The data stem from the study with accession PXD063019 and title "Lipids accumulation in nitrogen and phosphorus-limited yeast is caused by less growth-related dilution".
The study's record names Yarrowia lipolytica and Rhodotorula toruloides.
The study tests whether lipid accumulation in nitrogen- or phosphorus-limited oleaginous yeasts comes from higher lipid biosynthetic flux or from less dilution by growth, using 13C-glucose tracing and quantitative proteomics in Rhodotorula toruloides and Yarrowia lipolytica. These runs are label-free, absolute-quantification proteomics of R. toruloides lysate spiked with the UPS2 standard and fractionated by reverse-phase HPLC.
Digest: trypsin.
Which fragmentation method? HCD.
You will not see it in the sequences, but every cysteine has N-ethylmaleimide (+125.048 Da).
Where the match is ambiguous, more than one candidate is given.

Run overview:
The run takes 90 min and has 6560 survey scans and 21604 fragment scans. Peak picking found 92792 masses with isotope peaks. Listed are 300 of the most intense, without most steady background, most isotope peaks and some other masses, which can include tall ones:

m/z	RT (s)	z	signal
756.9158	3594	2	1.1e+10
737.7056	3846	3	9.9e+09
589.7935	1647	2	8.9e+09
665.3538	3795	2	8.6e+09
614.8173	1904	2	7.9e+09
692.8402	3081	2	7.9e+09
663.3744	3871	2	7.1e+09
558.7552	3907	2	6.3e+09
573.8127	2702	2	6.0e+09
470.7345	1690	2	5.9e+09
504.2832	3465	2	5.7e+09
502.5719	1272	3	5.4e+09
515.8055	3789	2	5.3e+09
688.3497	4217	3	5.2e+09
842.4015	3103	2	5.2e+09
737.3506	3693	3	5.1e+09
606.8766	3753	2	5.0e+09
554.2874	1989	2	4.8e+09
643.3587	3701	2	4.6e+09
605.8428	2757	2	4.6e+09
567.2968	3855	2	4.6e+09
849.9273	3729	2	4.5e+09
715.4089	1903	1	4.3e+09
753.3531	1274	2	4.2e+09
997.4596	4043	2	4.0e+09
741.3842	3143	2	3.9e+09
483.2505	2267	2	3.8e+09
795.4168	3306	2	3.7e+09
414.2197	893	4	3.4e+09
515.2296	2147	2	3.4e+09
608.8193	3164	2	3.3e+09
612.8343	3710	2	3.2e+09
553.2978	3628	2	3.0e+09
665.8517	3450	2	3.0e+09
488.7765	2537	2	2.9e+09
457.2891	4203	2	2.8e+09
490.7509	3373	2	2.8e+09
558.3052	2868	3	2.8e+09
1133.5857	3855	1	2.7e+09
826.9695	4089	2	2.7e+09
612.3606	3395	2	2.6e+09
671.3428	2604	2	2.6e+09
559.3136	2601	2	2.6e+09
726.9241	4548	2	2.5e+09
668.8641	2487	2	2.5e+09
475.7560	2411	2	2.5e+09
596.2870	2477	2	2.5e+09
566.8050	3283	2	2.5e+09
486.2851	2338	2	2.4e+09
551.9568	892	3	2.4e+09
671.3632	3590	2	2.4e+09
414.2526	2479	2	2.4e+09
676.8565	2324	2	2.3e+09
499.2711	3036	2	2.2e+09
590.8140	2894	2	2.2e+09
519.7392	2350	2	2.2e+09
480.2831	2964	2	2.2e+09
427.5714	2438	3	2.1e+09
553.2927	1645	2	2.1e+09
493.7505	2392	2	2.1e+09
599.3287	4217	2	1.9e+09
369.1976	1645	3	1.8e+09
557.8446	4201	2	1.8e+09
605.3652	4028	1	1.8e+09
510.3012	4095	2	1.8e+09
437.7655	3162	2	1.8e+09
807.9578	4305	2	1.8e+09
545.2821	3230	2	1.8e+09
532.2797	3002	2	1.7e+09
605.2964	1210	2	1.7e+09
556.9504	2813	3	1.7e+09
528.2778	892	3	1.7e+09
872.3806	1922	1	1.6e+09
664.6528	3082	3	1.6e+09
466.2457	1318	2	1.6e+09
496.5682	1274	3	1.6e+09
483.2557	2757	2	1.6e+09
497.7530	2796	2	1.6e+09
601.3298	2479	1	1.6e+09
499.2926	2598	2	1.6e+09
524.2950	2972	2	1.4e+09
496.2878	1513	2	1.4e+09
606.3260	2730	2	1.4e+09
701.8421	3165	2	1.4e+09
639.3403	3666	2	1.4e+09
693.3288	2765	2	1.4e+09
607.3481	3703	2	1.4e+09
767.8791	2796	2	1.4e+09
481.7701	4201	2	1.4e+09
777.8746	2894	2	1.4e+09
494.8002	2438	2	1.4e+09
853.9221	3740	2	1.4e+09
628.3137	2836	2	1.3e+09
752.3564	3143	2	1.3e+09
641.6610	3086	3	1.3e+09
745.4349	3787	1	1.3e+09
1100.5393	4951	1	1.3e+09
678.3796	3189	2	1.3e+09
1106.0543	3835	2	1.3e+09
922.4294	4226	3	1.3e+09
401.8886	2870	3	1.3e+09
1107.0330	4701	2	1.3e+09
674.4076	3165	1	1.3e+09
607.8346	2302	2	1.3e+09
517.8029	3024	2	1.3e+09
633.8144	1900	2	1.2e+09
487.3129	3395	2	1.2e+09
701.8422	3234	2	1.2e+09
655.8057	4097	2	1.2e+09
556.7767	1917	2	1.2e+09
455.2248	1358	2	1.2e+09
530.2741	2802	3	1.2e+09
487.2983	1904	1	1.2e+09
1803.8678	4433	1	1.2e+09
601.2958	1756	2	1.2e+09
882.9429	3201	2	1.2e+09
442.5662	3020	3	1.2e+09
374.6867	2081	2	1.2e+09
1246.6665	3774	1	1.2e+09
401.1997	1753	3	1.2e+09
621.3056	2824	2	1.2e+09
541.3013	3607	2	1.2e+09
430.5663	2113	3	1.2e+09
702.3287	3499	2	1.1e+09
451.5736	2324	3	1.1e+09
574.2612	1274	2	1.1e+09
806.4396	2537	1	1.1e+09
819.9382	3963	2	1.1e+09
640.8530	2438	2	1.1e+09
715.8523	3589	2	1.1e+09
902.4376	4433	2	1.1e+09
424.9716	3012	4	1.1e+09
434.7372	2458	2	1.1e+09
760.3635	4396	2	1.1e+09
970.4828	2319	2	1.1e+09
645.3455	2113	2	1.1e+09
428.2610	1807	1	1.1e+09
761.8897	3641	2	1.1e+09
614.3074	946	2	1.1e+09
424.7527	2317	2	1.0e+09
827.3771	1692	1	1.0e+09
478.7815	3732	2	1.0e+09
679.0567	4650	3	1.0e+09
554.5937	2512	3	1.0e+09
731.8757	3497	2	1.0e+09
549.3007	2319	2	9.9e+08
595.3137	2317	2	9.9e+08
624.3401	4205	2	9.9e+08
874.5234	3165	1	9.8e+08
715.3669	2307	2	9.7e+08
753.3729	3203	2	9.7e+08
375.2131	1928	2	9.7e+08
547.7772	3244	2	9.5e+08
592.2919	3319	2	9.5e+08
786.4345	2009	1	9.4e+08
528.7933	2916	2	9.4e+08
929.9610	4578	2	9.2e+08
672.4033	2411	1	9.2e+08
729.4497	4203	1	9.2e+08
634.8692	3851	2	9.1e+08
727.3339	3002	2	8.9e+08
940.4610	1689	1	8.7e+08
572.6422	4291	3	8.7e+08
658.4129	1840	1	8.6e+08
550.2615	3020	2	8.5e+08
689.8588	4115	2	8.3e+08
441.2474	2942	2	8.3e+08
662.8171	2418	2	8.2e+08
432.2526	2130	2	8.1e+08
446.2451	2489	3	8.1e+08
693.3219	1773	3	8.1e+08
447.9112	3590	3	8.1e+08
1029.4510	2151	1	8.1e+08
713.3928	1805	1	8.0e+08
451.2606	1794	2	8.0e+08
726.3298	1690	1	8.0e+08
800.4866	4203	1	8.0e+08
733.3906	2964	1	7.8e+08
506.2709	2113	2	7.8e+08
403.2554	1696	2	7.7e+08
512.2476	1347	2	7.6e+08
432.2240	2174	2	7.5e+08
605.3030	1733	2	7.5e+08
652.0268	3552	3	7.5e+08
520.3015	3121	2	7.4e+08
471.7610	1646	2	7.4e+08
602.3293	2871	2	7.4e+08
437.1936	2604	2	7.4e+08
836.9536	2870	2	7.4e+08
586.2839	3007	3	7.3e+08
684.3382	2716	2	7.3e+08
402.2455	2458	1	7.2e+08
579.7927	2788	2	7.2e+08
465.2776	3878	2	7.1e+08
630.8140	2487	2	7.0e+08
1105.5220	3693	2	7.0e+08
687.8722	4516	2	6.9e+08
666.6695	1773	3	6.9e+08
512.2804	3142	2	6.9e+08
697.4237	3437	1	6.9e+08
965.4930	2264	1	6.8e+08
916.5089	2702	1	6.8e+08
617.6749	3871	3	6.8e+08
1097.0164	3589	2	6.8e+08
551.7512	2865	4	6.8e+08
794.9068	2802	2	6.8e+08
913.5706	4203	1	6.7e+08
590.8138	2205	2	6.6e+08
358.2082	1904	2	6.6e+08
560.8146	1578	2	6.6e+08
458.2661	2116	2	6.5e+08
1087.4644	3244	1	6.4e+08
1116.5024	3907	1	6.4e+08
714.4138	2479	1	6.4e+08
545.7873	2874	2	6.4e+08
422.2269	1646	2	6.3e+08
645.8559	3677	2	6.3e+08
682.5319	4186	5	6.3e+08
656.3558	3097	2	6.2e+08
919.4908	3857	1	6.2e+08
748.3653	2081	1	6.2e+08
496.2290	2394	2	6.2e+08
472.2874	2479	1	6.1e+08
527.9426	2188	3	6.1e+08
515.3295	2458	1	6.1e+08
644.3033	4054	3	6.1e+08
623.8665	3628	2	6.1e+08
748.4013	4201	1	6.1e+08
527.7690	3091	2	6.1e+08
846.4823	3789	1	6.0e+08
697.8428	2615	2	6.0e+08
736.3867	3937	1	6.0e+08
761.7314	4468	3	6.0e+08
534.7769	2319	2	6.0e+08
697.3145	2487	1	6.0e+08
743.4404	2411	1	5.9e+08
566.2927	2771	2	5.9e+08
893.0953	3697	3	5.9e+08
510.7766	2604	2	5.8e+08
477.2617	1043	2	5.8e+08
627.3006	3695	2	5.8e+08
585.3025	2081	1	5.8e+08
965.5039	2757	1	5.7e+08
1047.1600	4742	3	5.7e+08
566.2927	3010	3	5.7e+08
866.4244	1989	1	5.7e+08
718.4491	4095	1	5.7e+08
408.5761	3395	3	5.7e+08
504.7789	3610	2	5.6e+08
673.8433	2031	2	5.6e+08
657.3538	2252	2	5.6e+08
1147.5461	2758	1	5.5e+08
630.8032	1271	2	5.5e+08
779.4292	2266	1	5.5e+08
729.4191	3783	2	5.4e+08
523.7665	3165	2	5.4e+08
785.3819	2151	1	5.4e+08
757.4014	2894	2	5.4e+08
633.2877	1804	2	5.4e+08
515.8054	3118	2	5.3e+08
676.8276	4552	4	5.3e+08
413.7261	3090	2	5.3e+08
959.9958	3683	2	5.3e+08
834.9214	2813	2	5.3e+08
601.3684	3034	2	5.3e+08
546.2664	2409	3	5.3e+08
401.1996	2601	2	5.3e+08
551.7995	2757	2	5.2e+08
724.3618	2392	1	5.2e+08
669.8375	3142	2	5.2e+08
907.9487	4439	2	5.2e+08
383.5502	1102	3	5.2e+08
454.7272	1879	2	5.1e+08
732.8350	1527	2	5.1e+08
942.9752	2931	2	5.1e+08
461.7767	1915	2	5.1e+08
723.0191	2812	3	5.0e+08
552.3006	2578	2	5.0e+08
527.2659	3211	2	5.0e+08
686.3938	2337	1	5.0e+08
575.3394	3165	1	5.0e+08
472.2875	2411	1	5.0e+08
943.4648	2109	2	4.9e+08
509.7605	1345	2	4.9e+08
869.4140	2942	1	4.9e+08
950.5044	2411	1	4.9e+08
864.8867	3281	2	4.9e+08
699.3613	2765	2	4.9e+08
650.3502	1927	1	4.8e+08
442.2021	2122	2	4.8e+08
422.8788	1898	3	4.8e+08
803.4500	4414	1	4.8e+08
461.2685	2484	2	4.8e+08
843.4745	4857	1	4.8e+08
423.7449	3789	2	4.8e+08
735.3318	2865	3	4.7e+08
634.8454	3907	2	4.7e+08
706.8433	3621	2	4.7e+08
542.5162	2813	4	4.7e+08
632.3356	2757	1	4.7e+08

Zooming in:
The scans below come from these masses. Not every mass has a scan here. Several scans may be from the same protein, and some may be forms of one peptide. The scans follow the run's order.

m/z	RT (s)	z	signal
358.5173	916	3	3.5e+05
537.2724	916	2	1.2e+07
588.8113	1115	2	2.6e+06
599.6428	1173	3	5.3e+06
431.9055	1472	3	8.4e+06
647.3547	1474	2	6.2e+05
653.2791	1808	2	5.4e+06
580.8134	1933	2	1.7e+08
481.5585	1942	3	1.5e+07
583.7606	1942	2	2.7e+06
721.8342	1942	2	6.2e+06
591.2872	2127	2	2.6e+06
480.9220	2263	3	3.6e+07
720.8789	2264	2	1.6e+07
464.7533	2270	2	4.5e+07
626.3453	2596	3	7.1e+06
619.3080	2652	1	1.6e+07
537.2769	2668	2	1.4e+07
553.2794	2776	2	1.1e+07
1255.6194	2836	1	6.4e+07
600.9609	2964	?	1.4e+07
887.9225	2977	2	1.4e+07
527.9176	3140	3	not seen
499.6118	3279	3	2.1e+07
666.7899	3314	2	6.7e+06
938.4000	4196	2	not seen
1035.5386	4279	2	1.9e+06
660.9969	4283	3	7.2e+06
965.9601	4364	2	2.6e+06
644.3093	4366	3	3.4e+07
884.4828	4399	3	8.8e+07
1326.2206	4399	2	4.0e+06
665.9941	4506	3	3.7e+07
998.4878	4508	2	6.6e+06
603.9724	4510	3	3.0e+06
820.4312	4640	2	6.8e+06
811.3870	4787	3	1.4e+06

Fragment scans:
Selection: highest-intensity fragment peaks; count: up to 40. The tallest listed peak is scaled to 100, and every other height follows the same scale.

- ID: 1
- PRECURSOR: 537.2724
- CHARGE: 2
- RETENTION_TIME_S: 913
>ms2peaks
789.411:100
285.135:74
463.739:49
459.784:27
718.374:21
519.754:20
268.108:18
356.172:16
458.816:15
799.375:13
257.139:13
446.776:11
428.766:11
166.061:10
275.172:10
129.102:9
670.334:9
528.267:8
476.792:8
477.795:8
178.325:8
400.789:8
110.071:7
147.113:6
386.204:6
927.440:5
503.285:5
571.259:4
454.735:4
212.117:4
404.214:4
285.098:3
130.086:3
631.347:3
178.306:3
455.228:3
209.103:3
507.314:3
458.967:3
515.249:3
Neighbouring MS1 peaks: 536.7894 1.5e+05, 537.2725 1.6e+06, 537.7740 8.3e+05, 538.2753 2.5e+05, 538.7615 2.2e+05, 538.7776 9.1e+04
Rank 1: FHASQVEQK
Reliability: 99%
Explained peaks: 110.071 (Imm-H); 129.102 (y(1)-H2O); 130.086 (y(1)-NH3); 147.113 (y(1)); 209.103 (int HA); 257.139 (a(2)); 275.172 (y(2)); 285.135 (b(2)); 356.172 (b(3)); 386.204 (y(3)-H2O); 404.214 (y(3)); 454.735 (y(8)-H2O++); 455.228 (y(8)-NH3++); 463.739 (y(8)++); 503.285 (y(4)); 528.267 (precursor-H2O++); 571.259 (b(5)); 631.347 (y(5)); 670.334 (b(6)); 718.374 (y(6)); 789.411 (y(7)); 799.375 (b(7)); 927.440 (b(8))

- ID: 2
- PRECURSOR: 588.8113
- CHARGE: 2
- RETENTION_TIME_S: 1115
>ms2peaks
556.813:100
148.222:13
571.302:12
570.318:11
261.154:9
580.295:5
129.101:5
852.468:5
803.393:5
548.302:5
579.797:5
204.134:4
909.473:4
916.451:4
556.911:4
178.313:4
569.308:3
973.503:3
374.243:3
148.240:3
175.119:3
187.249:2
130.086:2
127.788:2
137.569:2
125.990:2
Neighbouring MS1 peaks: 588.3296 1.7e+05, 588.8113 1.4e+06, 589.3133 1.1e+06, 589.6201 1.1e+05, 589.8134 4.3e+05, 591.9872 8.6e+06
Rank 1: RNIANM(ox)SLGGK
Reliability: 90%
Explained peaks: 129.101 (y(1)-H2O); 130.086 (y(1)-NH3); 204.134 (y(2)); 261.154 (y(3)); 374.243 (y(4)); 556.813 (precursor-CH4SO++); 569.308 (b(5)); 579.797 (precursor-H2O++); 580.295 (precursor-NH3++); 803.393 (b(7)); 852.468 (b(8)-CH4SO); 916.451 (b(8)); 973.503 (b(9))

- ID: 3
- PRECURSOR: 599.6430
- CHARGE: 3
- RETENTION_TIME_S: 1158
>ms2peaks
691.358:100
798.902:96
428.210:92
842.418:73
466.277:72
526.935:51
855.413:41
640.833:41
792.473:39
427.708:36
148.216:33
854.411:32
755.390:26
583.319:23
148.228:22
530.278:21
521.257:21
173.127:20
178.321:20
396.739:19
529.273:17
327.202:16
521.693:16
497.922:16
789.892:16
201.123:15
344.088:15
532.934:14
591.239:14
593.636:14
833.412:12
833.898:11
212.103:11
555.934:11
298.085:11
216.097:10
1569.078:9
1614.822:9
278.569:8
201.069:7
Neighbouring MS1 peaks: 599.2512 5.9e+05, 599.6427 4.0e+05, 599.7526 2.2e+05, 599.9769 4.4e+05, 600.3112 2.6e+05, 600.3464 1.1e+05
Rank 1: LSSQTDSNATPTKPPPR
Reliability: 99%
Explained peaks: 173.127 (a(2)); 201.123 (b(2)); 216.097 (int SQ); 327.202 (int PTK); 396.739 (y(7)++); 466.277 (y(4)); 532.934 (y(15)+++); 583.319 (y(11)++); 593.636 (precursor-H2O+++); 640.833 (y(12)++); 691.358 (y(13)++); 755.390 (y(14)++); 789.892 (y(15)-H2O++); 792.473 (y(7)); 798.902 (y(15)++); 833.412 (y(16)-H2O++); 833.898 (y(16)-NH3++); 842.418 (y(16)++)

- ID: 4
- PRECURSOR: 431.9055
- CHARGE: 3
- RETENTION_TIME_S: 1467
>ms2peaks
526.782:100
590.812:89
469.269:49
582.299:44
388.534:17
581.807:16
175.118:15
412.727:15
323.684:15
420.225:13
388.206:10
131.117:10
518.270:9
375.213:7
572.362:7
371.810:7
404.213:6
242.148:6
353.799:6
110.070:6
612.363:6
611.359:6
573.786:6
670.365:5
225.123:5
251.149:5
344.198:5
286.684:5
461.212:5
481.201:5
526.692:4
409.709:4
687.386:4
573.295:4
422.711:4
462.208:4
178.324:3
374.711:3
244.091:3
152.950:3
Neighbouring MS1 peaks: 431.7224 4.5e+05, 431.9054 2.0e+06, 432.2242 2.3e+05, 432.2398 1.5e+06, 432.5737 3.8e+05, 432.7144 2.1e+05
Rank 1: IQDLHDQLRR
Reliability: 99%
Explained peaks: 110.070 (Imm-H); 175.118 (y(1)); 225.123 (b(2)-NH3); 242.148 (b(2)); 244.091 (int QD); 251.149 (int LH); 286.684 (y(4)++); 344.198 (y(5)++); 404.213 (y(6)-NH3++); 412.727 (y(6)++); 469.269 (y(7)++); 481.201 (int DLHD); 518.270 (y(8)-NH3++); 526.782 (y(8)++); 572.362 (y(4)); 581.807 (y(9)-H2O++); 582.299 (y(9)-NH3++); 590.812 (y(9)++); 670.365 (y(5)-NH3); 687.386 (y(5))

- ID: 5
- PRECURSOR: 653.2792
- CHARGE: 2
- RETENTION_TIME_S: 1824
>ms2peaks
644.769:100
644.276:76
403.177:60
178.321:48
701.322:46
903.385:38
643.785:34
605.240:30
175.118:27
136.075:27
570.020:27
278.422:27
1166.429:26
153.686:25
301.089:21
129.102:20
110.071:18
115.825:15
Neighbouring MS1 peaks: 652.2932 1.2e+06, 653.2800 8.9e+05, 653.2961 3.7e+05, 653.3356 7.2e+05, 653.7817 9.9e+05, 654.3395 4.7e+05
Rank 1: RMDSDEFYSR
Reliability: 90%
Explained peaks: 136.075 (Imm-Y); 175.118 (y(1)); 403.177 (b(3)); 605.240 (b(5)); 644.276 (precursor-H2O++); 644.769 (precursor-NH3++); 701.322 (y(5)); 903.385 (y(7))

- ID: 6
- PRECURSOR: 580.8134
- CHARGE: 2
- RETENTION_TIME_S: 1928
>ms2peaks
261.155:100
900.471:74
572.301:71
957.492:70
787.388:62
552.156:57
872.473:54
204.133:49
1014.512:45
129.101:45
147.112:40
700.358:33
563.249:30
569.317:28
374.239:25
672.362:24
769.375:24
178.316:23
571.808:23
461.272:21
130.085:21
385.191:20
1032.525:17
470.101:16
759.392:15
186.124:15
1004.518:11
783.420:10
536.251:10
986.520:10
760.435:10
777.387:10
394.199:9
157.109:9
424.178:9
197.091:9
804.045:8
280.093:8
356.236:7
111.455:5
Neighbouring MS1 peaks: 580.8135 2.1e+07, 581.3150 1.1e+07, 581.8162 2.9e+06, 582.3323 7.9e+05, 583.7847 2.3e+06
Compared with scan 2, this peptide measures about 16.00 Da lighter. Recurring here: scan 2's b(5), y(2), y(3) and y(4). Moved by the same mass: that scan's b(7) to 787.388, b(8) to 900.471, b(9) to 957.492.
Rank 1: RNIANMSLGGK
Reliability: 99%
Explained peaks: 129.101 (y(1)-H2O); 130.085 (y(1)-NH3); 147.112 (y(1)); 186.124 (y(2)-H2O); 204.133 (y(2)); 261.155 (y(3)); 356.236 (a(3)); 374.239 (y(4)); 385.191 (b(7)-H2O++); 394.199 (b(7)++); 461.272 (y(5)); 569.317 (b(5)); 571.808 (precursor-H2O++); 572.301 (precursor-NH3++); 672.362 (a(6)); 700.358 (b(6)); 759.392 (y(8)-H2O); 769.375 (b(7)-H2O); 777.387 (y(8)); 787.388 (b(7)); 872.473 (y(9)-H2O); 900.471 (b(8)); 957.492 (b(9)); 986.520 (y(10)-H2O); 1004.518 (y(10)); 1014.512 (b(10))

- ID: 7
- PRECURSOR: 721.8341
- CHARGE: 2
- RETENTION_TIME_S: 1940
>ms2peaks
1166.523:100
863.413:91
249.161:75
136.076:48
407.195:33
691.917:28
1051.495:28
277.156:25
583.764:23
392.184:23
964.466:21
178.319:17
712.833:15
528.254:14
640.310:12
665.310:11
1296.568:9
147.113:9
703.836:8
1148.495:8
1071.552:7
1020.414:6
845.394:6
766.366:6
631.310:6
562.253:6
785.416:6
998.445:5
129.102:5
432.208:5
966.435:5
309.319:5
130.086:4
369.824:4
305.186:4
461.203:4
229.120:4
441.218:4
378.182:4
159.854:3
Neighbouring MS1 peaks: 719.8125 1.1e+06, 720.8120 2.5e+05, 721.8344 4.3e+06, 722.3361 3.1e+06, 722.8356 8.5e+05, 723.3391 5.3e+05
Rank 1: YLDSTPTHSYMK
Reliability: 99%
Explained peaks: 129.102 (y(1)-H2O); 130.086 (y(1)-NH3); 136.076 (Imm-Y); 147.113 (y(1)); 229.120 (int LD); 249.161 (a(2)); 277.156 (b(2)); 392.184 (b(3)); 432.208 (y(7)++); 441.218 (y(3)); 461.203 (b(4)-H2O); 528.254 (y(4)); 562.253 (b(5)-H2O); 583.764 (y(10)++); 631.310 (y(11)-H2O++); 640.310 (y(11)++); 665.310 (y(5)); 712.833 (precursor-H2O++); 766.366 (y(6)); 845.394 (y(7)-H2O); 863.413 (y(7)); 964.466 (y(8)); 1051.495 (y(9)); 1148.495 (y(10)-H2O); 1166.523 (y(10)); 1296.568 (b(11))

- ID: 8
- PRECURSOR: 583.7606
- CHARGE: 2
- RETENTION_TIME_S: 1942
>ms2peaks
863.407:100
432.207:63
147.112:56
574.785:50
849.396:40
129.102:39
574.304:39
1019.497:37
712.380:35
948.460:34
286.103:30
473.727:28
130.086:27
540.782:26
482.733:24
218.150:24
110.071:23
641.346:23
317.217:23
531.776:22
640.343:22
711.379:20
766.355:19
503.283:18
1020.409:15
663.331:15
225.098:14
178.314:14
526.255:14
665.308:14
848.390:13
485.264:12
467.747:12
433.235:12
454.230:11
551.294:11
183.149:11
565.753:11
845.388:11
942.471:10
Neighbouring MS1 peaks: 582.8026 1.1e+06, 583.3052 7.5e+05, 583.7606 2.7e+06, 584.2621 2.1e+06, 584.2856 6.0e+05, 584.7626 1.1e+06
Compared with scan 7, the neutral mass is about 276.15 Da lighter. The two peak together, so the shorter may have broken off the longer in the ion source. Recurring here: that scan's y(1), y(5), y(6), y(7) and y(7)++. Shifted by that mass: scan 7's b(11) to 1020.409 (b(9) here).
Rank 1: DSTPTHSYMK
Reliability: 99%
Explained peaks: 110.071 (Imm-H); 129.102 (y(1)-H2O); 130.086 (y(1)-NH3); 147.112 (y(1)); 225.098 (int HS); 286.103 (b(3)-H2O); 432.207 (y(7)++); 473.727 (y(8)-H2O++); 482.733 (y(8)++); 665.308 (y(5)); 766.355 (y(6)); 863.407 (y(7)); 1020.409 (b(9))

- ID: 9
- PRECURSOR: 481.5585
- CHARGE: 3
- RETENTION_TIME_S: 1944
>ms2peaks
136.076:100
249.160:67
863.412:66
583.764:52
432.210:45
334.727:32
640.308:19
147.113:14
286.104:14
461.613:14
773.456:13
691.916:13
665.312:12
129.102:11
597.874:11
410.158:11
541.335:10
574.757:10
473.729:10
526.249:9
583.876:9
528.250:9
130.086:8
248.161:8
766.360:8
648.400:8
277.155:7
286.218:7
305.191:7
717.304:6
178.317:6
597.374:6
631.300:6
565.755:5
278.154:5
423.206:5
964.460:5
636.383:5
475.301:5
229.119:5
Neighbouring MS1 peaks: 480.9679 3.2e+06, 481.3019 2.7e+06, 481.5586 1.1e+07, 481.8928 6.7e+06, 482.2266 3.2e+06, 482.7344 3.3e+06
Same neutral mass as scan 7, in a different charge state and at about the same time. The peaks in common include scan 7's y(4), y(5), y(6), y(7), y(7)++, y(8), y(10)++ and y(11)++.
Rank 1: YLDSTPTHSYMK
Reliability: 99%
Explained peaks: 129.102 (y(1)-H2O); 130.086 (y(1)-NH3); 136.076 (Imm-Y); 147.113 (y(1)); 229.119 (int LD); 249.160 (a(2)); 277.155 (b(2)); 278.154 (y(2)); 423.206 (y(7)-H2O++); 432.210 (y(7)++); 473.729 (y(8)-H2O++); 526.249 (y(9)++); 528.250 (y(4)); 574.757 (y(10)-H2O++); 583.764 (y(10)++); 631.300 (y(11)-H2O++); 640.308 (y(11)++); 665.312 (y(5)); 717.304 (int PTHSYM); 766.360 (y(6)); 863.412 (y(7)); 964.460 (y(8))

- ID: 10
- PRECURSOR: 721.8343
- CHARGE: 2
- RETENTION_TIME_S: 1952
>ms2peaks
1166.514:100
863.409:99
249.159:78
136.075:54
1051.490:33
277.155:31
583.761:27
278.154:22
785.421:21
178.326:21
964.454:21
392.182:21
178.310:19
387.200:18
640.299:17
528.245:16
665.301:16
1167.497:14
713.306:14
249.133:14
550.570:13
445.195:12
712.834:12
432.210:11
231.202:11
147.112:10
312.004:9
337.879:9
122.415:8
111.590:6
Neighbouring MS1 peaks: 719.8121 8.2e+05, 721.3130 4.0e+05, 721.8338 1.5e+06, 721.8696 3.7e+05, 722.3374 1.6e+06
Same neutral mass as scan 9, at another charge and at about the same time. Recurring here: that scan's y(2), y(4), y(5), y(7), y(7)++, y(8), y(10)++ and y(11)++.
Rank 1: YLDSTPTHSYMK
Reliability: 99%
Explained peaks: 136.075 (Imm-Y); 147.112 (y(1)); 249.159 (a(2)); 277.155 (b(2)); 278.154 (y(2)); 392.182 (b(3)); 432.210 (y(7)++); 528.245 (y(4)); 583.761 (y(10)++); 640.299 (y(11)++); 665.301 (y(5)); 712.834 (precursor-H2O++); 863.409 (y(7)); 964.454 (y(8)); 1051.490 (y(9)); 1166.514 (y(10))

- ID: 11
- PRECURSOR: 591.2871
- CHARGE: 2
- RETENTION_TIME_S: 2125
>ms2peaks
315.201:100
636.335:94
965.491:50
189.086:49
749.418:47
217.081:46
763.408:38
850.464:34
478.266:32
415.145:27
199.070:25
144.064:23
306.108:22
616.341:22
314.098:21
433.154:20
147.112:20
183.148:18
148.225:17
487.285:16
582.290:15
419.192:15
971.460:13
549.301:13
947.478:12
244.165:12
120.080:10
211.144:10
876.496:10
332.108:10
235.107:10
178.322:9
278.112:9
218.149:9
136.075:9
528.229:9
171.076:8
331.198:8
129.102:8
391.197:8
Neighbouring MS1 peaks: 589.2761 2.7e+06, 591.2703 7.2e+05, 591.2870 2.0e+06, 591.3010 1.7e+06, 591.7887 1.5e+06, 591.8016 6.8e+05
Rank 1: DTDTLSAYPAK
Reliability: 99%
Explained peaks: 129.102 (y(1)-H2O); 136.075 (Imm-Y); 147.112 (y(1)); 189.086 (a(2)); 199.070 (b(2)-H2O); 217.081 (b(2)); 218.149 (y(2)); 235.107 (int AY); 314.098 (b(3)-H2O); 315.201 (y(3)); 332.108 (b(3)); 415.145 (b(4)-H2O); 419.192 (int SAYP); 433.154 (b(4)); 478.266 (y(4)); 528.229 (b(5)-H2O); 549.301 (y(5)); 636.335 (y(6)); 749.418 (y(7)); 850.464 (y(8)); 947.478 (y(9)-H2O); 965.491 (y(9))

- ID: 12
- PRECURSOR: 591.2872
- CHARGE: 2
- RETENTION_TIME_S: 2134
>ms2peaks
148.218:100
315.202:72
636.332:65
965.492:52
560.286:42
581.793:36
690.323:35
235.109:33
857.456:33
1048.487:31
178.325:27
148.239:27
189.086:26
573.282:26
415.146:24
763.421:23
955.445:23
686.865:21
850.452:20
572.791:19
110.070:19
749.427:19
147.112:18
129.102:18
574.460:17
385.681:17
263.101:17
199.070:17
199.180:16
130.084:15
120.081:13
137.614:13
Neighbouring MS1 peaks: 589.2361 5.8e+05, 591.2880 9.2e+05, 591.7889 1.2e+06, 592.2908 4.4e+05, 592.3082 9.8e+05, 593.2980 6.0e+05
Same precursor as scan 11 and at about the same time. Shared peaks include scan 11's y(1), y(3), y(6), y(7), y(8) and y(9).
Rank 1: DTDTLSAYPAK
Reliability: 99%
Explained peaks: 129.102 (y(1)-H2O); 130.084 (y(1)-NH3); 147.112 (y(1)); 189.086 (a(2)); 199.070 (b(2)-H2O); 315.202 (y(3)); 415.146 (b(4)-H2O); 636.332 (y(6)); 749.427 (y(7)); 850.452 (y(8)); 965.492 (y(9))

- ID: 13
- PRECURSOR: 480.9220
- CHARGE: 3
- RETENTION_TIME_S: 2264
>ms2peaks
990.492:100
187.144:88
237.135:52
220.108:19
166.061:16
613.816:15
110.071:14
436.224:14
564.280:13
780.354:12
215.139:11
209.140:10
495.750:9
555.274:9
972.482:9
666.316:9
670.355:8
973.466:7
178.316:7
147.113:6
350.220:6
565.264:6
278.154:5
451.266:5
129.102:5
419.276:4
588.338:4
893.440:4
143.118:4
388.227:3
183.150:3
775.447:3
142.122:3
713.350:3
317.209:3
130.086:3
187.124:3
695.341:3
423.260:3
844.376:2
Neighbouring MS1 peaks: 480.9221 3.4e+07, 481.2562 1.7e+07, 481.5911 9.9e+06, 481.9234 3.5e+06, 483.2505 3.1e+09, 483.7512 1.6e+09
Rank 1: TIVHPLNTESAMK
Reliability: 99%
Explained peaks: 110.071 (Imm-H); 129.102 (y(1)-H2O); 130.086 (y(1)-NH3); 147.113 (y(1)); 187.144 (a(2)); 209.140 (int VH-CO); 215.139 (b(2)); 237.135 (int VH); 278.154 (y(2)); 350.220 (int IVH); 388.227 (b(7)++); 436.224 (y(4)); 451.266 (b(4)); 495.750 (y(9)++); 555.274 (y(10)-H2O++); 564.280 (y(10)++); 565.264 (y(5)); 613.816 (y(11)++); 666.316 (y(6)); 670.355 (y(12)++); 775.447 (b(7)); 780.354 (y(7)); 893.440 (y(8)); 972.482 (y(9)-H2O); 973.466 (y(9)-NH3); 990.492 (y(9))

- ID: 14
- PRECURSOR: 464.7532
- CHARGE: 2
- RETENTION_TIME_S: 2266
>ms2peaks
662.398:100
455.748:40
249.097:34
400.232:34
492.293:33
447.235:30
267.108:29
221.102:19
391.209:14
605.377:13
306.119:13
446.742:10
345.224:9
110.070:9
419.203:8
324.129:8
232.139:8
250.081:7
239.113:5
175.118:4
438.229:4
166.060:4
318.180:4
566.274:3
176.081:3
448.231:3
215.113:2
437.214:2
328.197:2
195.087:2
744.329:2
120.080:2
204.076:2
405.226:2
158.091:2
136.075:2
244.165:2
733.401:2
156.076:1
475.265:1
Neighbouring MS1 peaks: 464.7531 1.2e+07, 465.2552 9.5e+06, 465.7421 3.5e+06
Rank 1: EHGIFLGR
Reliability: 99%
Explained peaks: 110.070 (Imm-H); 120.080 (Imm-F); 158.091 (y(1)-NH3); 175.118 (y(1)); 195.087 (int HG); 215.113 (y(2)-NH3); 232.139 (y(2)); 239.113 (a(2)); 249.097 (b(2)-H2O); 267.108 (b(2)); 306.119 (b(3)-H2O); 318.180 (int GIF); 324.129 (b(3)); 328.197 (y(3)-NH3); 345.224 (y(3)); 400.232 (y(7)++); 419.203 (b(4)-H2O); 437.214 (b(4)); 455.748 (precursor-H2O++); 475.265 (y(4)-NH3); 492.293 (y(4)); 566.274 (b(5)-H2O); 605.377 (y(5)); 662.398 (y(6))

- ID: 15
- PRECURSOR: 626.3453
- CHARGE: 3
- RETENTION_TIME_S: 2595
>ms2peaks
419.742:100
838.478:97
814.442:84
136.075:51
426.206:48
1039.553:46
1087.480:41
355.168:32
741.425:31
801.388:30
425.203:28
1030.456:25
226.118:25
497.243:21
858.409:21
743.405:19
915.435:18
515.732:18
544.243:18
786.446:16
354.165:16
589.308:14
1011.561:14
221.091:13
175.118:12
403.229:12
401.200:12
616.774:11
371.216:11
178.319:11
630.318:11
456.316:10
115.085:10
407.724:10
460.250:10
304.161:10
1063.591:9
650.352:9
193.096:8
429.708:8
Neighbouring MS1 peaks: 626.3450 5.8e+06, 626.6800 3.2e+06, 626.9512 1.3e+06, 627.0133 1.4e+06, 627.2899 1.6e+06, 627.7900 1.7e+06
Rank 1: TRPSSTIAPQPPLAPSTR
Reliability: 90%
Explained peaks: 175.118 (y(1)); 226.118 (int PQ); 371.216 (y(7)++); 407.724 (b(8)++); 419.742 (y(8)++); 460.250 (y(4)); 630.318 (b(6)); 741.425 (y(7)); 743.405 (b(7)); 786.446 (a(8)); 814.442 (b(8)); 838.478 (y(8)); 1011.561 (a(10)); 1039.553 (b(10)); 1063.591 (y(10))

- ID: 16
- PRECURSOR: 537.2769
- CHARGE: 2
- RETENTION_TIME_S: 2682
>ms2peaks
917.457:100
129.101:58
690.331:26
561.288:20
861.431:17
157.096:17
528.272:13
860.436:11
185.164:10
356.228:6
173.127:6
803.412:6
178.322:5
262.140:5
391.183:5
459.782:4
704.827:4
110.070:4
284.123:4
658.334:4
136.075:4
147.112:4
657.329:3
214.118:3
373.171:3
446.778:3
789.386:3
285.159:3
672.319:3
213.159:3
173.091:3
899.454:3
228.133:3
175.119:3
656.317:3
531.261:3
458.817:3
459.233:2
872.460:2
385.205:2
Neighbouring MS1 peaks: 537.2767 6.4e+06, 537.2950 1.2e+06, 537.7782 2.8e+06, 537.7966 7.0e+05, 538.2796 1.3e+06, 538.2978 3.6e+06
Rank 1: GVGGLEGLEDK
Reliability: 99%
Explained peaks: 129.101 (a(2)); 147.112 (y(1)); 157.096 (b(2)); 214.118 (b(3)); 228.133 (int GGL); 262.140 (y(2)); 373.171 (y(3)-H2O); 391.183 (y(3)); 459.233 (y(9)++); 528.272 (precursor-H2O++); 561.288 (y(5)); 672.319 (y(6)-H2O); 690.331 (y(6)); 803.412 (y(7)); 860.436 (y(8)); 899.454 (y(9)-H2O); 917.457 (y(9))

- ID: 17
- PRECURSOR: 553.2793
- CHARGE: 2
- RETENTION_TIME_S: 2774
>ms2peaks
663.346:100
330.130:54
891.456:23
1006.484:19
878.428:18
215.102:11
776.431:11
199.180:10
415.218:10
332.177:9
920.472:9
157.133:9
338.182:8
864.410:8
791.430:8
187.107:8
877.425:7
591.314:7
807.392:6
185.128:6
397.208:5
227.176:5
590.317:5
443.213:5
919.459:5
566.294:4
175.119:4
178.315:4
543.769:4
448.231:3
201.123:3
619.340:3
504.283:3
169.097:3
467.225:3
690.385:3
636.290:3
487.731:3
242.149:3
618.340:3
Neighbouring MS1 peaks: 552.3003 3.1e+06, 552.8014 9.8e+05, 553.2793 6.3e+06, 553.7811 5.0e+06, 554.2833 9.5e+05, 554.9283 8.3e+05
Rank 1: VDDLPVEYR
Reliability: 99%
Explained peaks: 175.119 (y(1)); 187.107 (a(2)); 215.102 (b(2)); 330.130 (b(3)); 332.177 (y(5)++); 338.182 (y(2)); 415.218 (a(4)); 443.213 (b(4)); 467.225 (y(3)); 566.294 (y(4)); 663.346 (y(5)); 776.431 (y(6)); 891.456 (y(7)); 1006.484 (y(8))

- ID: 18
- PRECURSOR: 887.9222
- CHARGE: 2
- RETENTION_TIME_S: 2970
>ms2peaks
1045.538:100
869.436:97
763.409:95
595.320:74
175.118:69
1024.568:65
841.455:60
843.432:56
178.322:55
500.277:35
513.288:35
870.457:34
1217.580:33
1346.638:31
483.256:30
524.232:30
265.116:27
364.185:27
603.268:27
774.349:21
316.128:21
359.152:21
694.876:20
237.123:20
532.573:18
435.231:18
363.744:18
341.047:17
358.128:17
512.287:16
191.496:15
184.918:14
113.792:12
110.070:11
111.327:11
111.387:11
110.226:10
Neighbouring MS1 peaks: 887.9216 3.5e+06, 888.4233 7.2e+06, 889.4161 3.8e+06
Rank 1: EWLEGDPGQPAPPPER
Reliability: 45%
Competing matches: EWIEGDPGQPAPPPER (confidence 45%)
The sequence fits with Ile and with Leu.
Explained peaks, taking the likeliest candidate: 175.118 (y(1)); 316.128 (b(2)); 595.320 (y(5)); 763.409 (y(7)); 1045.538 (y(10)); 1217.580 (y(12)); 1346.638 (y(13))

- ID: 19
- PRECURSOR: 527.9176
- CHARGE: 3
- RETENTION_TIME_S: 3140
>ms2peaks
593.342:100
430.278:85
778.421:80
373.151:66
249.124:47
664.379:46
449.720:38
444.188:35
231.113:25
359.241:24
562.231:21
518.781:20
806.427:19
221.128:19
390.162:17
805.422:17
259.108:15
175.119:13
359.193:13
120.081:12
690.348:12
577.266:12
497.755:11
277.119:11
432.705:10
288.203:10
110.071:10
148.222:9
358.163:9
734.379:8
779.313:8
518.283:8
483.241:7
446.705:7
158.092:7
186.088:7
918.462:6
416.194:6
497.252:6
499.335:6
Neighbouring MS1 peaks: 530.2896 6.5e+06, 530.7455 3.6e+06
Rank 1: HM(ox)HIEDILSMPDK
Reliability: 90%
Explained peaks: 110.071 (Imm-H); 358.163 (b(3)-CH4SO); 359.193 (y(3)); 390.162 (b(6)++); 446.705 (b(7)++); 577.266 (y(5)); 690.348 (y(6)); 779.313 (b(6)); 918.462 (y(8))

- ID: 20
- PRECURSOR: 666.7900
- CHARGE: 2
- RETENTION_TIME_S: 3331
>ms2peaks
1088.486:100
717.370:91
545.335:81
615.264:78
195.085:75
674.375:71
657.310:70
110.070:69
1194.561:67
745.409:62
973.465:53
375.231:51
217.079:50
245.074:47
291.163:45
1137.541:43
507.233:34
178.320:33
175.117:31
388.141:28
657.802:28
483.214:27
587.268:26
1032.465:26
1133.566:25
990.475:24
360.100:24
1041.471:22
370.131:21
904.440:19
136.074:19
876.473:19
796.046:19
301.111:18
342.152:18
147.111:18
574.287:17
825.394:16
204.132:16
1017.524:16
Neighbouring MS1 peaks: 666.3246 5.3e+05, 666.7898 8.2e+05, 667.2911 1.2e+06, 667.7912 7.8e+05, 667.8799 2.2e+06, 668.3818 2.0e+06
Rank 1: DEDCAEGISIR
Reliability: 99%
Explained peaks: 175.117 (y(1)); 217.079 (a(2)); 245.074 (b(2)); 360.100 (b(3)); 375.231 (y(3)); 545.335 (y(5)); 674.375 (y(6)); 745.409 (y(7)); 973.465 (y(8)); 1088.486 (y(9))

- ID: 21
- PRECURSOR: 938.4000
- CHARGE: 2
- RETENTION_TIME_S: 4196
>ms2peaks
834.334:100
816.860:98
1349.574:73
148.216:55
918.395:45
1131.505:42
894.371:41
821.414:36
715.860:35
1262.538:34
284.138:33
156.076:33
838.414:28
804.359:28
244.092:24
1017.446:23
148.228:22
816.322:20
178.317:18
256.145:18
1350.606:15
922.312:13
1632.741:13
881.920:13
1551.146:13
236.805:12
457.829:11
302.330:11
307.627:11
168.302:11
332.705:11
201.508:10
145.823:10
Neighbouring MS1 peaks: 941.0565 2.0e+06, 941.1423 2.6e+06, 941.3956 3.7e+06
Rank 1: ENPWSMNVNGEEFSVH
Reliability: 99%
Explained peaks: 156.076 (y(1)); 244.092 (b(2)); 256.145 (int PW-CO); 284.138 (int PW); 804.359 (y(7)); 816.860 (y(14)++); 918.395 (y(8)); 1017.446 (y(9)); 1131.505 (y(10)); 1262.538 (y(11)); 1349.574 (y(12))

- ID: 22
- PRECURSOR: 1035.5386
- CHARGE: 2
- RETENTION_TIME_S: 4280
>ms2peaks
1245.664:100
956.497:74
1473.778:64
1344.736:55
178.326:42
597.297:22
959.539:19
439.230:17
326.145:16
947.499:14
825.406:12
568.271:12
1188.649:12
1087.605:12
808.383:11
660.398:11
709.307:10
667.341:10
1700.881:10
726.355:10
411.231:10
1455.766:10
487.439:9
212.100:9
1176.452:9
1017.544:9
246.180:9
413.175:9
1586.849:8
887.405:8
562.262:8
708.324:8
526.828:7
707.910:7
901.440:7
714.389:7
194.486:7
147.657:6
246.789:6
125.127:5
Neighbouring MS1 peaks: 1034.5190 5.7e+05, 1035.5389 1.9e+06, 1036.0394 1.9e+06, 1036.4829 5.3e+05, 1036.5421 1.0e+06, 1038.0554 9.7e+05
Rank 1: ASPNNIEVGTQADLSDLVVK
Reliability: 99%
Explained peaks: 212.100 (int PN); 246.180 (y(2)); 326.145 (int PNN); 413.175 (int SPNN); 439.230 (int PNNI); 568.271 (int PNNIE); 597.297 (b(6)); 660.398 (y(6)); 667.341 (int PNNIEV); 708.324 (b(7)-H2O); 709.307 (b(7)-NH3); 726.355 (b(7)); 808.383 (b(8)-NH3); 825.406 (b(8)); 947.499 (y(18)-H2O++); 956.497 (y(18)++); 959.539 (y(9)); 1087.605 (y(10)); 1188.649 (y(11)); 1245.664 (y(12)); 1344.736 (y(13)); 1455.766 (y(14)-H2O); 1473.778 (y(14)); 1586.849 (y(15)); 1700.881 (y(16))

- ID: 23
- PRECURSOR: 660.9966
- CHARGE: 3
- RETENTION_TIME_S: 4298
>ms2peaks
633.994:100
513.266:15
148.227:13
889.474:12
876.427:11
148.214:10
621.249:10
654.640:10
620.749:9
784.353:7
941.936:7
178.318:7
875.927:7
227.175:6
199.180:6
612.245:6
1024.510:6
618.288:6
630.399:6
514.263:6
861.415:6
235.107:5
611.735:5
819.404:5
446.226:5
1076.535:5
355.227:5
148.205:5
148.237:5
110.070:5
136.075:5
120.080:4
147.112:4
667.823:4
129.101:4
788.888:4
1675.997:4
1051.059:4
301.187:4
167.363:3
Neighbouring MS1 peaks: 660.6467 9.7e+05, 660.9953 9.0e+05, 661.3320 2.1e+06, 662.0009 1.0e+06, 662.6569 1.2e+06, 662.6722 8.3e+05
Rank 1: unidentified

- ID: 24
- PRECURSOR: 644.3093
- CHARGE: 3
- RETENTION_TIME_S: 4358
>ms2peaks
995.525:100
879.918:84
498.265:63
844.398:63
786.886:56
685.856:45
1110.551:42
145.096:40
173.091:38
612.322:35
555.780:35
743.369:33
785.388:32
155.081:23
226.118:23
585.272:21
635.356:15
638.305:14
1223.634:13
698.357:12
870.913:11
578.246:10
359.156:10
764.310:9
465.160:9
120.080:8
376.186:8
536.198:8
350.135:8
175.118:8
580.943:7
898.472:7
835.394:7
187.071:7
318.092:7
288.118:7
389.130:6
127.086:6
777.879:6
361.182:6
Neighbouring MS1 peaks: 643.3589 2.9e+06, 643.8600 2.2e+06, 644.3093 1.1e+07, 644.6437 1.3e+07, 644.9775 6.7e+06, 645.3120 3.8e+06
Rank 1: ATADSDFLDPLSLSHADR
Reliability: 99%
Explained peaks: 120.080 (Imm-F); 145.096 (a(2)); 155.081 (b(2)-H2O); 173.091 (b(2)); 175.118 (y(1)); 187.071 (int AD); 226.118 (b(3)-H2O); 288.118 (int TAD); 318.092 (int DSD); 350.135 (int SDF); 359.156 (b(4)); 361.182 (y(3)); 376.186 (int DFL); 389.130 (int ADSD); 465.160 (int DSDF); 498.265 (y(9)++); 555.780 (y(10)++); 585.272 (y(5)); 612.322 (y(11)++); 638.305 (precursor-H2O+++); 685.856 (y(12)++); 698.357 (y(6)); 743.369 (y(13)++); 777.879 (y(14)-H2O++); 785.388 (y(7)); 786.886 (y(14)++); 835.394 (y(15)-H2O++); 844.398 (y(15)++); 870.913 (y(16)-H2O++); 879.918 (y(16)++); 898.472 (y(8)); 995.525 (y(9)); 1110.551 (y(10)); 1223.634 (y(11))

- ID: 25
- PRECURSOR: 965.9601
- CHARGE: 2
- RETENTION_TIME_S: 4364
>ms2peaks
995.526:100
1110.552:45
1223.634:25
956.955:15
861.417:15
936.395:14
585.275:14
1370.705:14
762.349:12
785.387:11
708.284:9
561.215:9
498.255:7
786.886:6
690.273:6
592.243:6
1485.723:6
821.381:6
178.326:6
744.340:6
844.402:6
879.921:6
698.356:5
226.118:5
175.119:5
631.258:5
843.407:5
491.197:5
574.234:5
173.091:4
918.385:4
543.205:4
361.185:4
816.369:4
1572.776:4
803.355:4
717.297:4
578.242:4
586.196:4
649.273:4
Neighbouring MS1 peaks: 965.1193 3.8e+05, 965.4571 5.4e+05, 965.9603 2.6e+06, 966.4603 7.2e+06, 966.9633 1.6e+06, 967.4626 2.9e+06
The same neutral mass as scan 24, at another charge and at about the same time. The peaks in common include that scan's y(6), y(7), y(9), y(10), y(11), y(14)++, y(15)++ and y(16)++.
Rank 1: ATADSDFLDPLSLSHADR
Reliability: 99%
Explained peaks: 173.091 (b(2)); 175.119 (y(1)); 226.118 (b(3)-H2O); 361.185 (y(3)); 543.205 (b(6)-H2O); 561.215 (b(6)); 585.275 (y(5)); 690.273 (b(7)-H2O); 698.356 (y(6)); 708.284 (b(7)); 785.387 (y(7)); 786.886 (y(14)++); 803.355 (b(8)-H2O); 844.402 (y(15)++); 879.921 (y(16)++); 918.385 (b(9)-H2O); 936.395 (b(9)); 956.955 (precursor-H2O++); 995.526 (y(9)); 1110.552 (y(10)); 1223.634 (y(11)); 1370.705 (y(12)); 1485.723 (y(13)); 1572.776 (y(14))

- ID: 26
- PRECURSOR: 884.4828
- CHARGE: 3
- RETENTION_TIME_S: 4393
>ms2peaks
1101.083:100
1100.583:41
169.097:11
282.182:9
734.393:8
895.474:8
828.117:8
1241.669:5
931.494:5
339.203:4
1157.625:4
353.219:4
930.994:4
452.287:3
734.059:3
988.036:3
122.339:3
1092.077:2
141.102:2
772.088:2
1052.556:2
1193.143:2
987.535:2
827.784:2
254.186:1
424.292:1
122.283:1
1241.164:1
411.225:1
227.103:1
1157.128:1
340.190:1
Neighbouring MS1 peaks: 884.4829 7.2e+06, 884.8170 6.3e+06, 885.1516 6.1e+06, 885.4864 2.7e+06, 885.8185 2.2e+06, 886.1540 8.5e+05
Rank 1: AVPAIPELAPLSASSASSSSLSRPTVR
Reliability: 60%
Competing matches: none of these (confidence 40%)
Explained peaks: 282.182 (int PAI); 339.203 (b(4)); 340.190 (int IPE); 411.225 (int AIPE); 424.292 (a(5)); 452.287 (b(5)); 827.784 (y(25)+++); 895.474 (y(18)++); 930.994 (y(19)++); 931.494 (y(19)++ iso1); 987.535 (y(20)++); 988.036 (y(20)++ iso1); 1092.077 (y(22)-NH3++); 1100.583 (y(22)++); 1101.083 (y(22)++ iso1); 1157.128 (y(23)++); 1241.164 (y(25)++)

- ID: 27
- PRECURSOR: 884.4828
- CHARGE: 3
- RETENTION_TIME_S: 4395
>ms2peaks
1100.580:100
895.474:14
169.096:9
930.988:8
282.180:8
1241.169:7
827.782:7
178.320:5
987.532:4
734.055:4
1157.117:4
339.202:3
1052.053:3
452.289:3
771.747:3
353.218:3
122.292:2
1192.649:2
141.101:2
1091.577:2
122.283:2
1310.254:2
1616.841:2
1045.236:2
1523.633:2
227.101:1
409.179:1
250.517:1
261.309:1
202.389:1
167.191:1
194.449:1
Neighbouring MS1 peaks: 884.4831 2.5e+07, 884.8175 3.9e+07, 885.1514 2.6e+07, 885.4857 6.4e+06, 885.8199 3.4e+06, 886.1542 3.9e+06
Rank 1: AVPAIPELAPLSASSASSSSLSRPTVR
Reliability: 90%
Explained peaks: 141.101 (int PA-CO); 169.096 (int PA); 227.101 (int PE); 282.180 (int PAI); 339.202 (b(4)); 452.289 (b(5)); 827.782 (y(25)+++); 895.474 (y(18)++); 930.988 (y(19)++); 987.532 (y(20)++); 1052.053 (y(21)++); 1091.577 (y(22)-H2O++); 1100.580 (y(22)++); 1157.117 (y(23)++); 1192.649 (y(24)++); 1241.169 (y(25)++)

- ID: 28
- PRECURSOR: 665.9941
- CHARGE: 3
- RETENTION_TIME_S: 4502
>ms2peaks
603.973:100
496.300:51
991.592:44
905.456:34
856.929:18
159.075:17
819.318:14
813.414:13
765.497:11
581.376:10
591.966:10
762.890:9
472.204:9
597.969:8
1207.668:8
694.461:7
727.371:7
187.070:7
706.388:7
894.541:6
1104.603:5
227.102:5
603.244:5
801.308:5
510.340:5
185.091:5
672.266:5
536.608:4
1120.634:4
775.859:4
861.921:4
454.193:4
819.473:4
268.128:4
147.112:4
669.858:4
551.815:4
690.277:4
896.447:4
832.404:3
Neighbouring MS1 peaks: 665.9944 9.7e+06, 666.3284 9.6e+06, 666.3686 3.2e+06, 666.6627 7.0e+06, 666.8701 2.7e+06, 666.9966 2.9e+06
Rank 1: DAPSTADMSEPEAIAHLLK
Reliability: 99%
Explained peaks: 147.112 (y(1)); 159.075 (a(2)); 185.091 (int PS); 187.070 (b(2)); 227.102 (int EP); 454.193 (b(5)-H2O); 472.204 (b(5)); 496.300 (y(9)++); 510.340 (y(4)); 551.815 (y(10)-H2O++); 581.376 (y(5)); 603.244 (int PSTADM); 603.973 (y(17)+++); 669.858 (y(12)++); 694.461 (y(6)); 727.371 (y(13)++); 762.890 (y(14)++); 765.497 (y(7)); 813.414 (y(15)++); 856.929 (y(16)++); 894.541 (y(8)); 896.447 (y(17)-H2O++); 905.456 (y(17)++); 991.592 (y(9)); 1120.634 (y(10)); 1207.668 (y(11))

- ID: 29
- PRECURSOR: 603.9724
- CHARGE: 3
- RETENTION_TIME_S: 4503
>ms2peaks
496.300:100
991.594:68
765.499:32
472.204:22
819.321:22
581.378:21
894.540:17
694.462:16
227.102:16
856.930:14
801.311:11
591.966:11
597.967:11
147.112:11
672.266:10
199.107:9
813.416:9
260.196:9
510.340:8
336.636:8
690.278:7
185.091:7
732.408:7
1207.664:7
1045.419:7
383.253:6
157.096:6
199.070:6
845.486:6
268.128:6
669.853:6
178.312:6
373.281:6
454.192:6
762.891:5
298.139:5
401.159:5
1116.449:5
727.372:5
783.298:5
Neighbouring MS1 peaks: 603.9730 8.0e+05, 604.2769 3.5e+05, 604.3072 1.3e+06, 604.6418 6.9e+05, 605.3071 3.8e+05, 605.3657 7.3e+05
Against scan 28, this peptide measures about 186.07 Da lighter. Shared peaks include scan 28's y(9), y(9)++, y(11), y(12)++, y(13)++, y(14)++, y(15)++ and y(16)++.
Rank 1: PSTADMSEPEAIAHLLK
Reliability: 99%
Explained peaks: 147.112 (y(1)); 157.096 (a(2)); 185.091 (b(2)); 199.107 (int EP-CO); 227.102 (int EP); 260.196 (y(2)); 268.128 (b(3)-H2O); 298.139 (int PEA); 373.281 (y(3)); 383.253 (y(7)++); 454.192 (b(5)-H2O); 472.204 (b(5)); 496.300 (y(9)++); 510.340 (y(4)); 581.378 (y(5)); 597.967 (precursor-H2O+++); 669.853 (y(12)++); 672.266 (b(7)-H2O); 690.278 (b(7)); 694.462 (y(6)); 727.372 (y(13)++); 762.891 (y(14)++); 765.499 (y(7)); 801.311 (b(8)-H2O); 813.416 (y(15)++); 819.321 (b(8)); 856.930 (y(16)++); 894.540 (y(8)); 991.594 (y(9)); 1045.419 (b(10)); 1116.449 (b(11)); 1207.664 (y(11))

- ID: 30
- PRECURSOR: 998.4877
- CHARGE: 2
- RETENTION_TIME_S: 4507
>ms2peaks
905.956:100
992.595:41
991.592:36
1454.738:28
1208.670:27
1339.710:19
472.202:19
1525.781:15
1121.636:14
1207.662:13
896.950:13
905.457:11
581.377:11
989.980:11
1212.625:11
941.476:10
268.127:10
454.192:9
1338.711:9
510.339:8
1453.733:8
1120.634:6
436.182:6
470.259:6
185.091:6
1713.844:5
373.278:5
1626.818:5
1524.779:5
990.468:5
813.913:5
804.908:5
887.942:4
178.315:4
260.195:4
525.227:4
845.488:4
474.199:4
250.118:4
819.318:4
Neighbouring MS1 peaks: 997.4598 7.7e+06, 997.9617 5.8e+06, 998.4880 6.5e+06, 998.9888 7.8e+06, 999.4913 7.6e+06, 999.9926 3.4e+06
Same neutral mass as scan 28, in a different charge state and at about the same time. Shared peaks include scan 28's b(5), y(4), y(5), y(9), y(10), y(11) and y(17)++.
Rank 1: DAPSTADMSEPEAIAHLLK
Reliability: 99%
Explained peaks: 260.195 (y(2)); 373.278 (y(3)); 454.192 (b(5)-H2O); 472.202 (b(5)); 510.339 (y(4)); 525.227 (b(6)-H2O); 581.377 (y(5)); 804.908 (y(15)-NH3++); 896.950 (y(17)-NH3++); 905.457 (y(17)++); 989.980 (precursor-NH3++); 991.592 (y(9)); 992.595 (y(9) iso1); 1120.634 (y(10)); 1207.662 (y(11)); 1338.711 (y(12)); 1453.733 (y(13)); 1524.779 (y(14))

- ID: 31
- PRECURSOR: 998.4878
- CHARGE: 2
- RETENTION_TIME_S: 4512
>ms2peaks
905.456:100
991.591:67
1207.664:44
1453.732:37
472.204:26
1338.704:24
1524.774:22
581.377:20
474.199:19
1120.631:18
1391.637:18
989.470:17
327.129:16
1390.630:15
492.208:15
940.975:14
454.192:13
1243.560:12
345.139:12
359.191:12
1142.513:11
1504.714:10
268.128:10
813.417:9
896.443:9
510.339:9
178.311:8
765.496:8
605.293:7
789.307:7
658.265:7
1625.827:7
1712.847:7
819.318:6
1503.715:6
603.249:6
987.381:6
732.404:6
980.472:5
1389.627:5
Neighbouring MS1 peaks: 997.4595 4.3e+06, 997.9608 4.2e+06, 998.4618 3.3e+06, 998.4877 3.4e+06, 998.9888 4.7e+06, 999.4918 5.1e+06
The same precursor as scan 30 and at about the same time. Shared peaks include scan 30's y(5), y(9), y(10), y(11), y(12), y(13), y(14) and y(17)++.
Rank 1: DAPSTADMSEPEAIAHLLK
Reliability: 99%
Explained peaks: 454.192 (b(5)-H2O); 472.204 (b(5)); 510.339 (y(4)); 581.377 (y(5)); 658.265 (b(7)); 765.496 (y(7)); 789.307 (b(8)); 813.417 (y(15)++); 896.443 (y(17)-H2O++); 905.456 (y(17)++); 940.975 (y(18)++); 987.381 (b(10)-H2O); 989.470 (precursor-H2O++); 991.591 (y(9)); 1120.631 (y(10)); 1207.664 (y(11)); 1338.704 (y(12)); 1453.732 (y(13)); 1524.774 (y(14)); 1625.827 (y(15)); 1712.847 (y(16))

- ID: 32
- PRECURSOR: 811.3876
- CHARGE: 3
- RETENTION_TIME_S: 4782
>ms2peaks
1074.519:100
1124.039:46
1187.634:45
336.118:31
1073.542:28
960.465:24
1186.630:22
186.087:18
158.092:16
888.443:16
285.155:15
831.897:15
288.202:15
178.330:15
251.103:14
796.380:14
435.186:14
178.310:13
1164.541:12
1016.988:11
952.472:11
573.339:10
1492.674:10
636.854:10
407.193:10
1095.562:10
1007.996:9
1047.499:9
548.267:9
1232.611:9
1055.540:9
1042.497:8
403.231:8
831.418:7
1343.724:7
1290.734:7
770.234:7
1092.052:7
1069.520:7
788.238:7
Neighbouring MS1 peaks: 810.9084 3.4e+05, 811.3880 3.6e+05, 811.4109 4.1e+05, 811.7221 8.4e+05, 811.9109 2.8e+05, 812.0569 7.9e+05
Rank 1: NAVDEQLAVMEHPDM(ox)YIEALK
Reliability: 95%
Explained peaks: 158.092 (a(2)); 186.087 (b(2)); 285.155 (b(3)); 548.267 (y(9)++); 796.380 (y(13)++); 831.897 (y(14)++); 888.443 (y(15)++); 952.472 (y(16)++); 1007.996 (y(17)-H2O++); 1016.988 (y(17)++); 1074.519 (y(18)++); 1124.039 (y(19)++); 1232.611 (y(10)); 1492.674 (y(12))

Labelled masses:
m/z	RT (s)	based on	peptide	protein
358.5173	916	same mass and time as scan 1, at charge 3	FHASQVEQK	Sas10 C-terminal domain-containing protein (A0A2S9ZXJ6)
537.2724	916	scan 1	FHASQVEQK	Sas10 C-terminal domain-containing protein (A0A2S9ZXJ6)
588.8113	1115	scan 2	RNIANM(ox)SLGGK	Uncharacterized protein (A0A2T0A142)
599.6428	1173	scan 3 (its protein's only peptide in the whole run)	LSSQTDSNATPTKPPPR	NUDE domain-containing protein (A0A2T0ABR4) (rests on one peptide)
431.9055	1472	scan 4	IQDLHDQLRR	BY PROTMAP: gi|472588275|gb|EMS25747.1| kinetochore protein Nuf2 [Rhodosporidium toruloides NP11] gi|647396061|emb|CDR38083.1| RHTO0S03e03180g1_1 [Rhodosporidium toruloides] (A0A0K3CHM5)
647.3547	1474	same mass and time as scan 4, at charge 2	IQDLHDQLRR	BY PROTMAP: gi|472588275|gb|EMS25747.1| kinetochore protein Nuf2 [Rhodosporidium toruloides NP11] gi|647396061|emb|CDR38083.1| RHTO0S03e03180g1_1 [Rhodosporidium toruloides] (A0A0K3CHM5)
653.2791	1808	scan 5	RMDSDEFYSR	Uncharacterized protein (A0A2T0A142)
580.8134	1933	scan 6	RNIANMSLGGK	Uncharacterized protein (A0A2T0A142)
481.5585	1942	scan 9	YLDSTPTHSYMK	Uncharacterized protein (A0A2T0A142)
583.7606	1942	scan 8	DSTPTHSYMK	Uncharacterized protein (A0A2T0A142)
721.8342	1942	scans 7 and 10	YLDSTPTHSYMK	Uncharacterized protein (A0A2T0A142)
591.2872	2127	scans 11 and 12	DTDTLSAYPAK	Serine/threonine-protein kinase (A0A0K3C6A6)
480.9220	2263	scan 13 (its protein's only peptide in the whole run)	TIVHPLNTESAMK	DNA mismatch repair protein MSH5 (A0A511KK81) (rests on one peptide)
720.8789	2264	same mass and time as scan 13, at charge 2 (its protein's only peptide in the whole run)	TIVHPLNTESAMK	DNA mismatch repair protein MSH5 (A0A511KK81) (rests on one peptide)
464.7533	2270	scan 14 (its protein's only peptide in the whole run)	EHGIFLGR	Protein kinase-like domain-containing protein (A0A0K3CPN3) (rests on one peptide)
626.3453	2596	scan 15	TRPSSTIAPQPPLAPSTR	Serine/threonine-protein kinase (A0A0K3C6A6)
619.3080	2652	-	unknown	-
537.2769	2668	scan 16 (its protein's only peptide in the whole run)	GVGGLEGLEDK	Uncharacterized protein (A0A511KTE5) (rests on one peptide)
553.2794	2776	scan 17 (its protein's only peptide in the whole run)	VDDLPVEYR	BY PROTMAP: gi|472582150|gb|EMS19846.1| Phox-like domain-containing protein [Rhodosporidium toruloides NP11] gi|647399748|emb|CDR44739.1| RHTO0S09e08174g1_1 [Rhodosporidium toruloides] (A0A0K3CJ04) (rests on one peptide)
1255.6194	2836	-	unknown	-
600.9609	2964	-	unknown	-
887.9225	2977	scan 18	EWLEGDPGQPAPPPER (I or L uncertain)	Uncharacterized protein (A0A2T0A142)
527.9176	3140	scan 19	HM(ox)HIEDILSMPDK	Uncharacterized protein (A0A2T0A142)
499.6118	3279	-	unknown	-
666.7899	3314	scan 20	DEDCAEGISIR	Uncharacterized protein (A0A2T0A142)
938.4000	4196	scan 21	ENPWSMNVNGEEFSVH	Uncharacterized protein (A0A2T0A142)
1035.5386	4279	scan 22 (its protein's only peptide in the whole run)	ASPNNIEVGTQADLSDLVVK	BY PROTMAP: gi|342321713|gb|EGU13645.1| Salivary gland secretion 1 [Rhodotorula glutinis ATCC 204091] (A0A0K3CGB1) (rests on one peptide)
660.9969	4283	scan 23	unknown	-
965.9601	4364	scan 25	ATADSDFLDPLSLSHADR	Sas10 C-terminal domain-containing protein (A0A2S9ZXJ6)
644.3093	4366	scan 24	ATADSDFLDPLSLSHADR	Sas10 C-terminal domain-containing protein (A0A2S9ZXJ6)
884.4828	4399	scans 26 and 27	AVPAIPELAPLSASSASSSSLSRPTVR	Sas10 C-terminal domain-containing protein (A0A2S9ZXJ6)
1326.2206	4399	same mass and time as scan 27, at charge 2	AVPAIPELAPLSASSASSSSLSRPTVR	Sas10 C-terminal domain-containing protein (A0A2S9ZXJ6)
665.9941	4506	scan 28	DAPSTADMSEPEAIAHLLK	Sas10 C-terminal domain-containing protein (A0A2S9ZXJ6)
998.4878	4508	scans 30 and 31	DAPSTADMSEPEAIAHLLK	Sas10 C-terminal domain-containing protein (A0A2S9ZXJ6)
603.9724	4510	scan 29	PSTADMSEPEAIAHLLK	Sas10 C-terminal domain-containing protein (A0A2S9ZXJ6)
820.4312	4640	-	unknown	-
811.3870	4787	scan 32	NAVDEQLAVMEHPDM(ox)YIEALK	BY PROTMAP: gi|472588275|gb|EMS25747.1| kinetochore protein Nuf2 [Rhodosporidium toruloides NP11] gi|647396061|emb|CDR38083.1| RHTO0S03e03180g1_1 [Rhodosporidium toruloides] (A0A0K3CHM5)

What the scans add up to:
- Scans 1, 24, 25, 27, 28, 29, 30 and 31: 5 peptides of Sas10 C-terminal domain-containing protein (AAT19DRAFT_11213, A0A2S9ZXJ6). These scans cover residues 280-298, 545-589 and 601-609 of its 803 residues. Scan 26 may belong here too.
- Scans 2, 5, 6, 7, 8, 9, 10, 18, 19, 20 and 21: 8 peptides of Uncharacterized protein (AAT19DRAFT_9835, A0A2T0A142). These scans cover residues 381-392, 444-454, 676-685, 719-734, 744-756, 1017-1027 and 1069-1084 of its 1269 residues.
- Scans 4 and 32: 2 peptides of BY PROTMAP: gi|472588275|gb|EMS25747.1| kinetochore protein Nuf2 [Rhodosporidium toruloides NP11] gi|647396061|emb|CDR38083.1| RHTO0S03e03180g1_1 [Rhodosporidium toruloides] (FGENESH: predicted gene_8.164, A0A0K3CHM5). These scans cover residues 59-79 and 250-259 of its 449 residues.
- Scans 11, 12 and 15: 2 peptides of Serine/threonine-protein kinase (FGENESH: predicted gene_2.244, A0A0K3C6A6). These scans cover residues 51-61 and 74-91 of its 927 residues.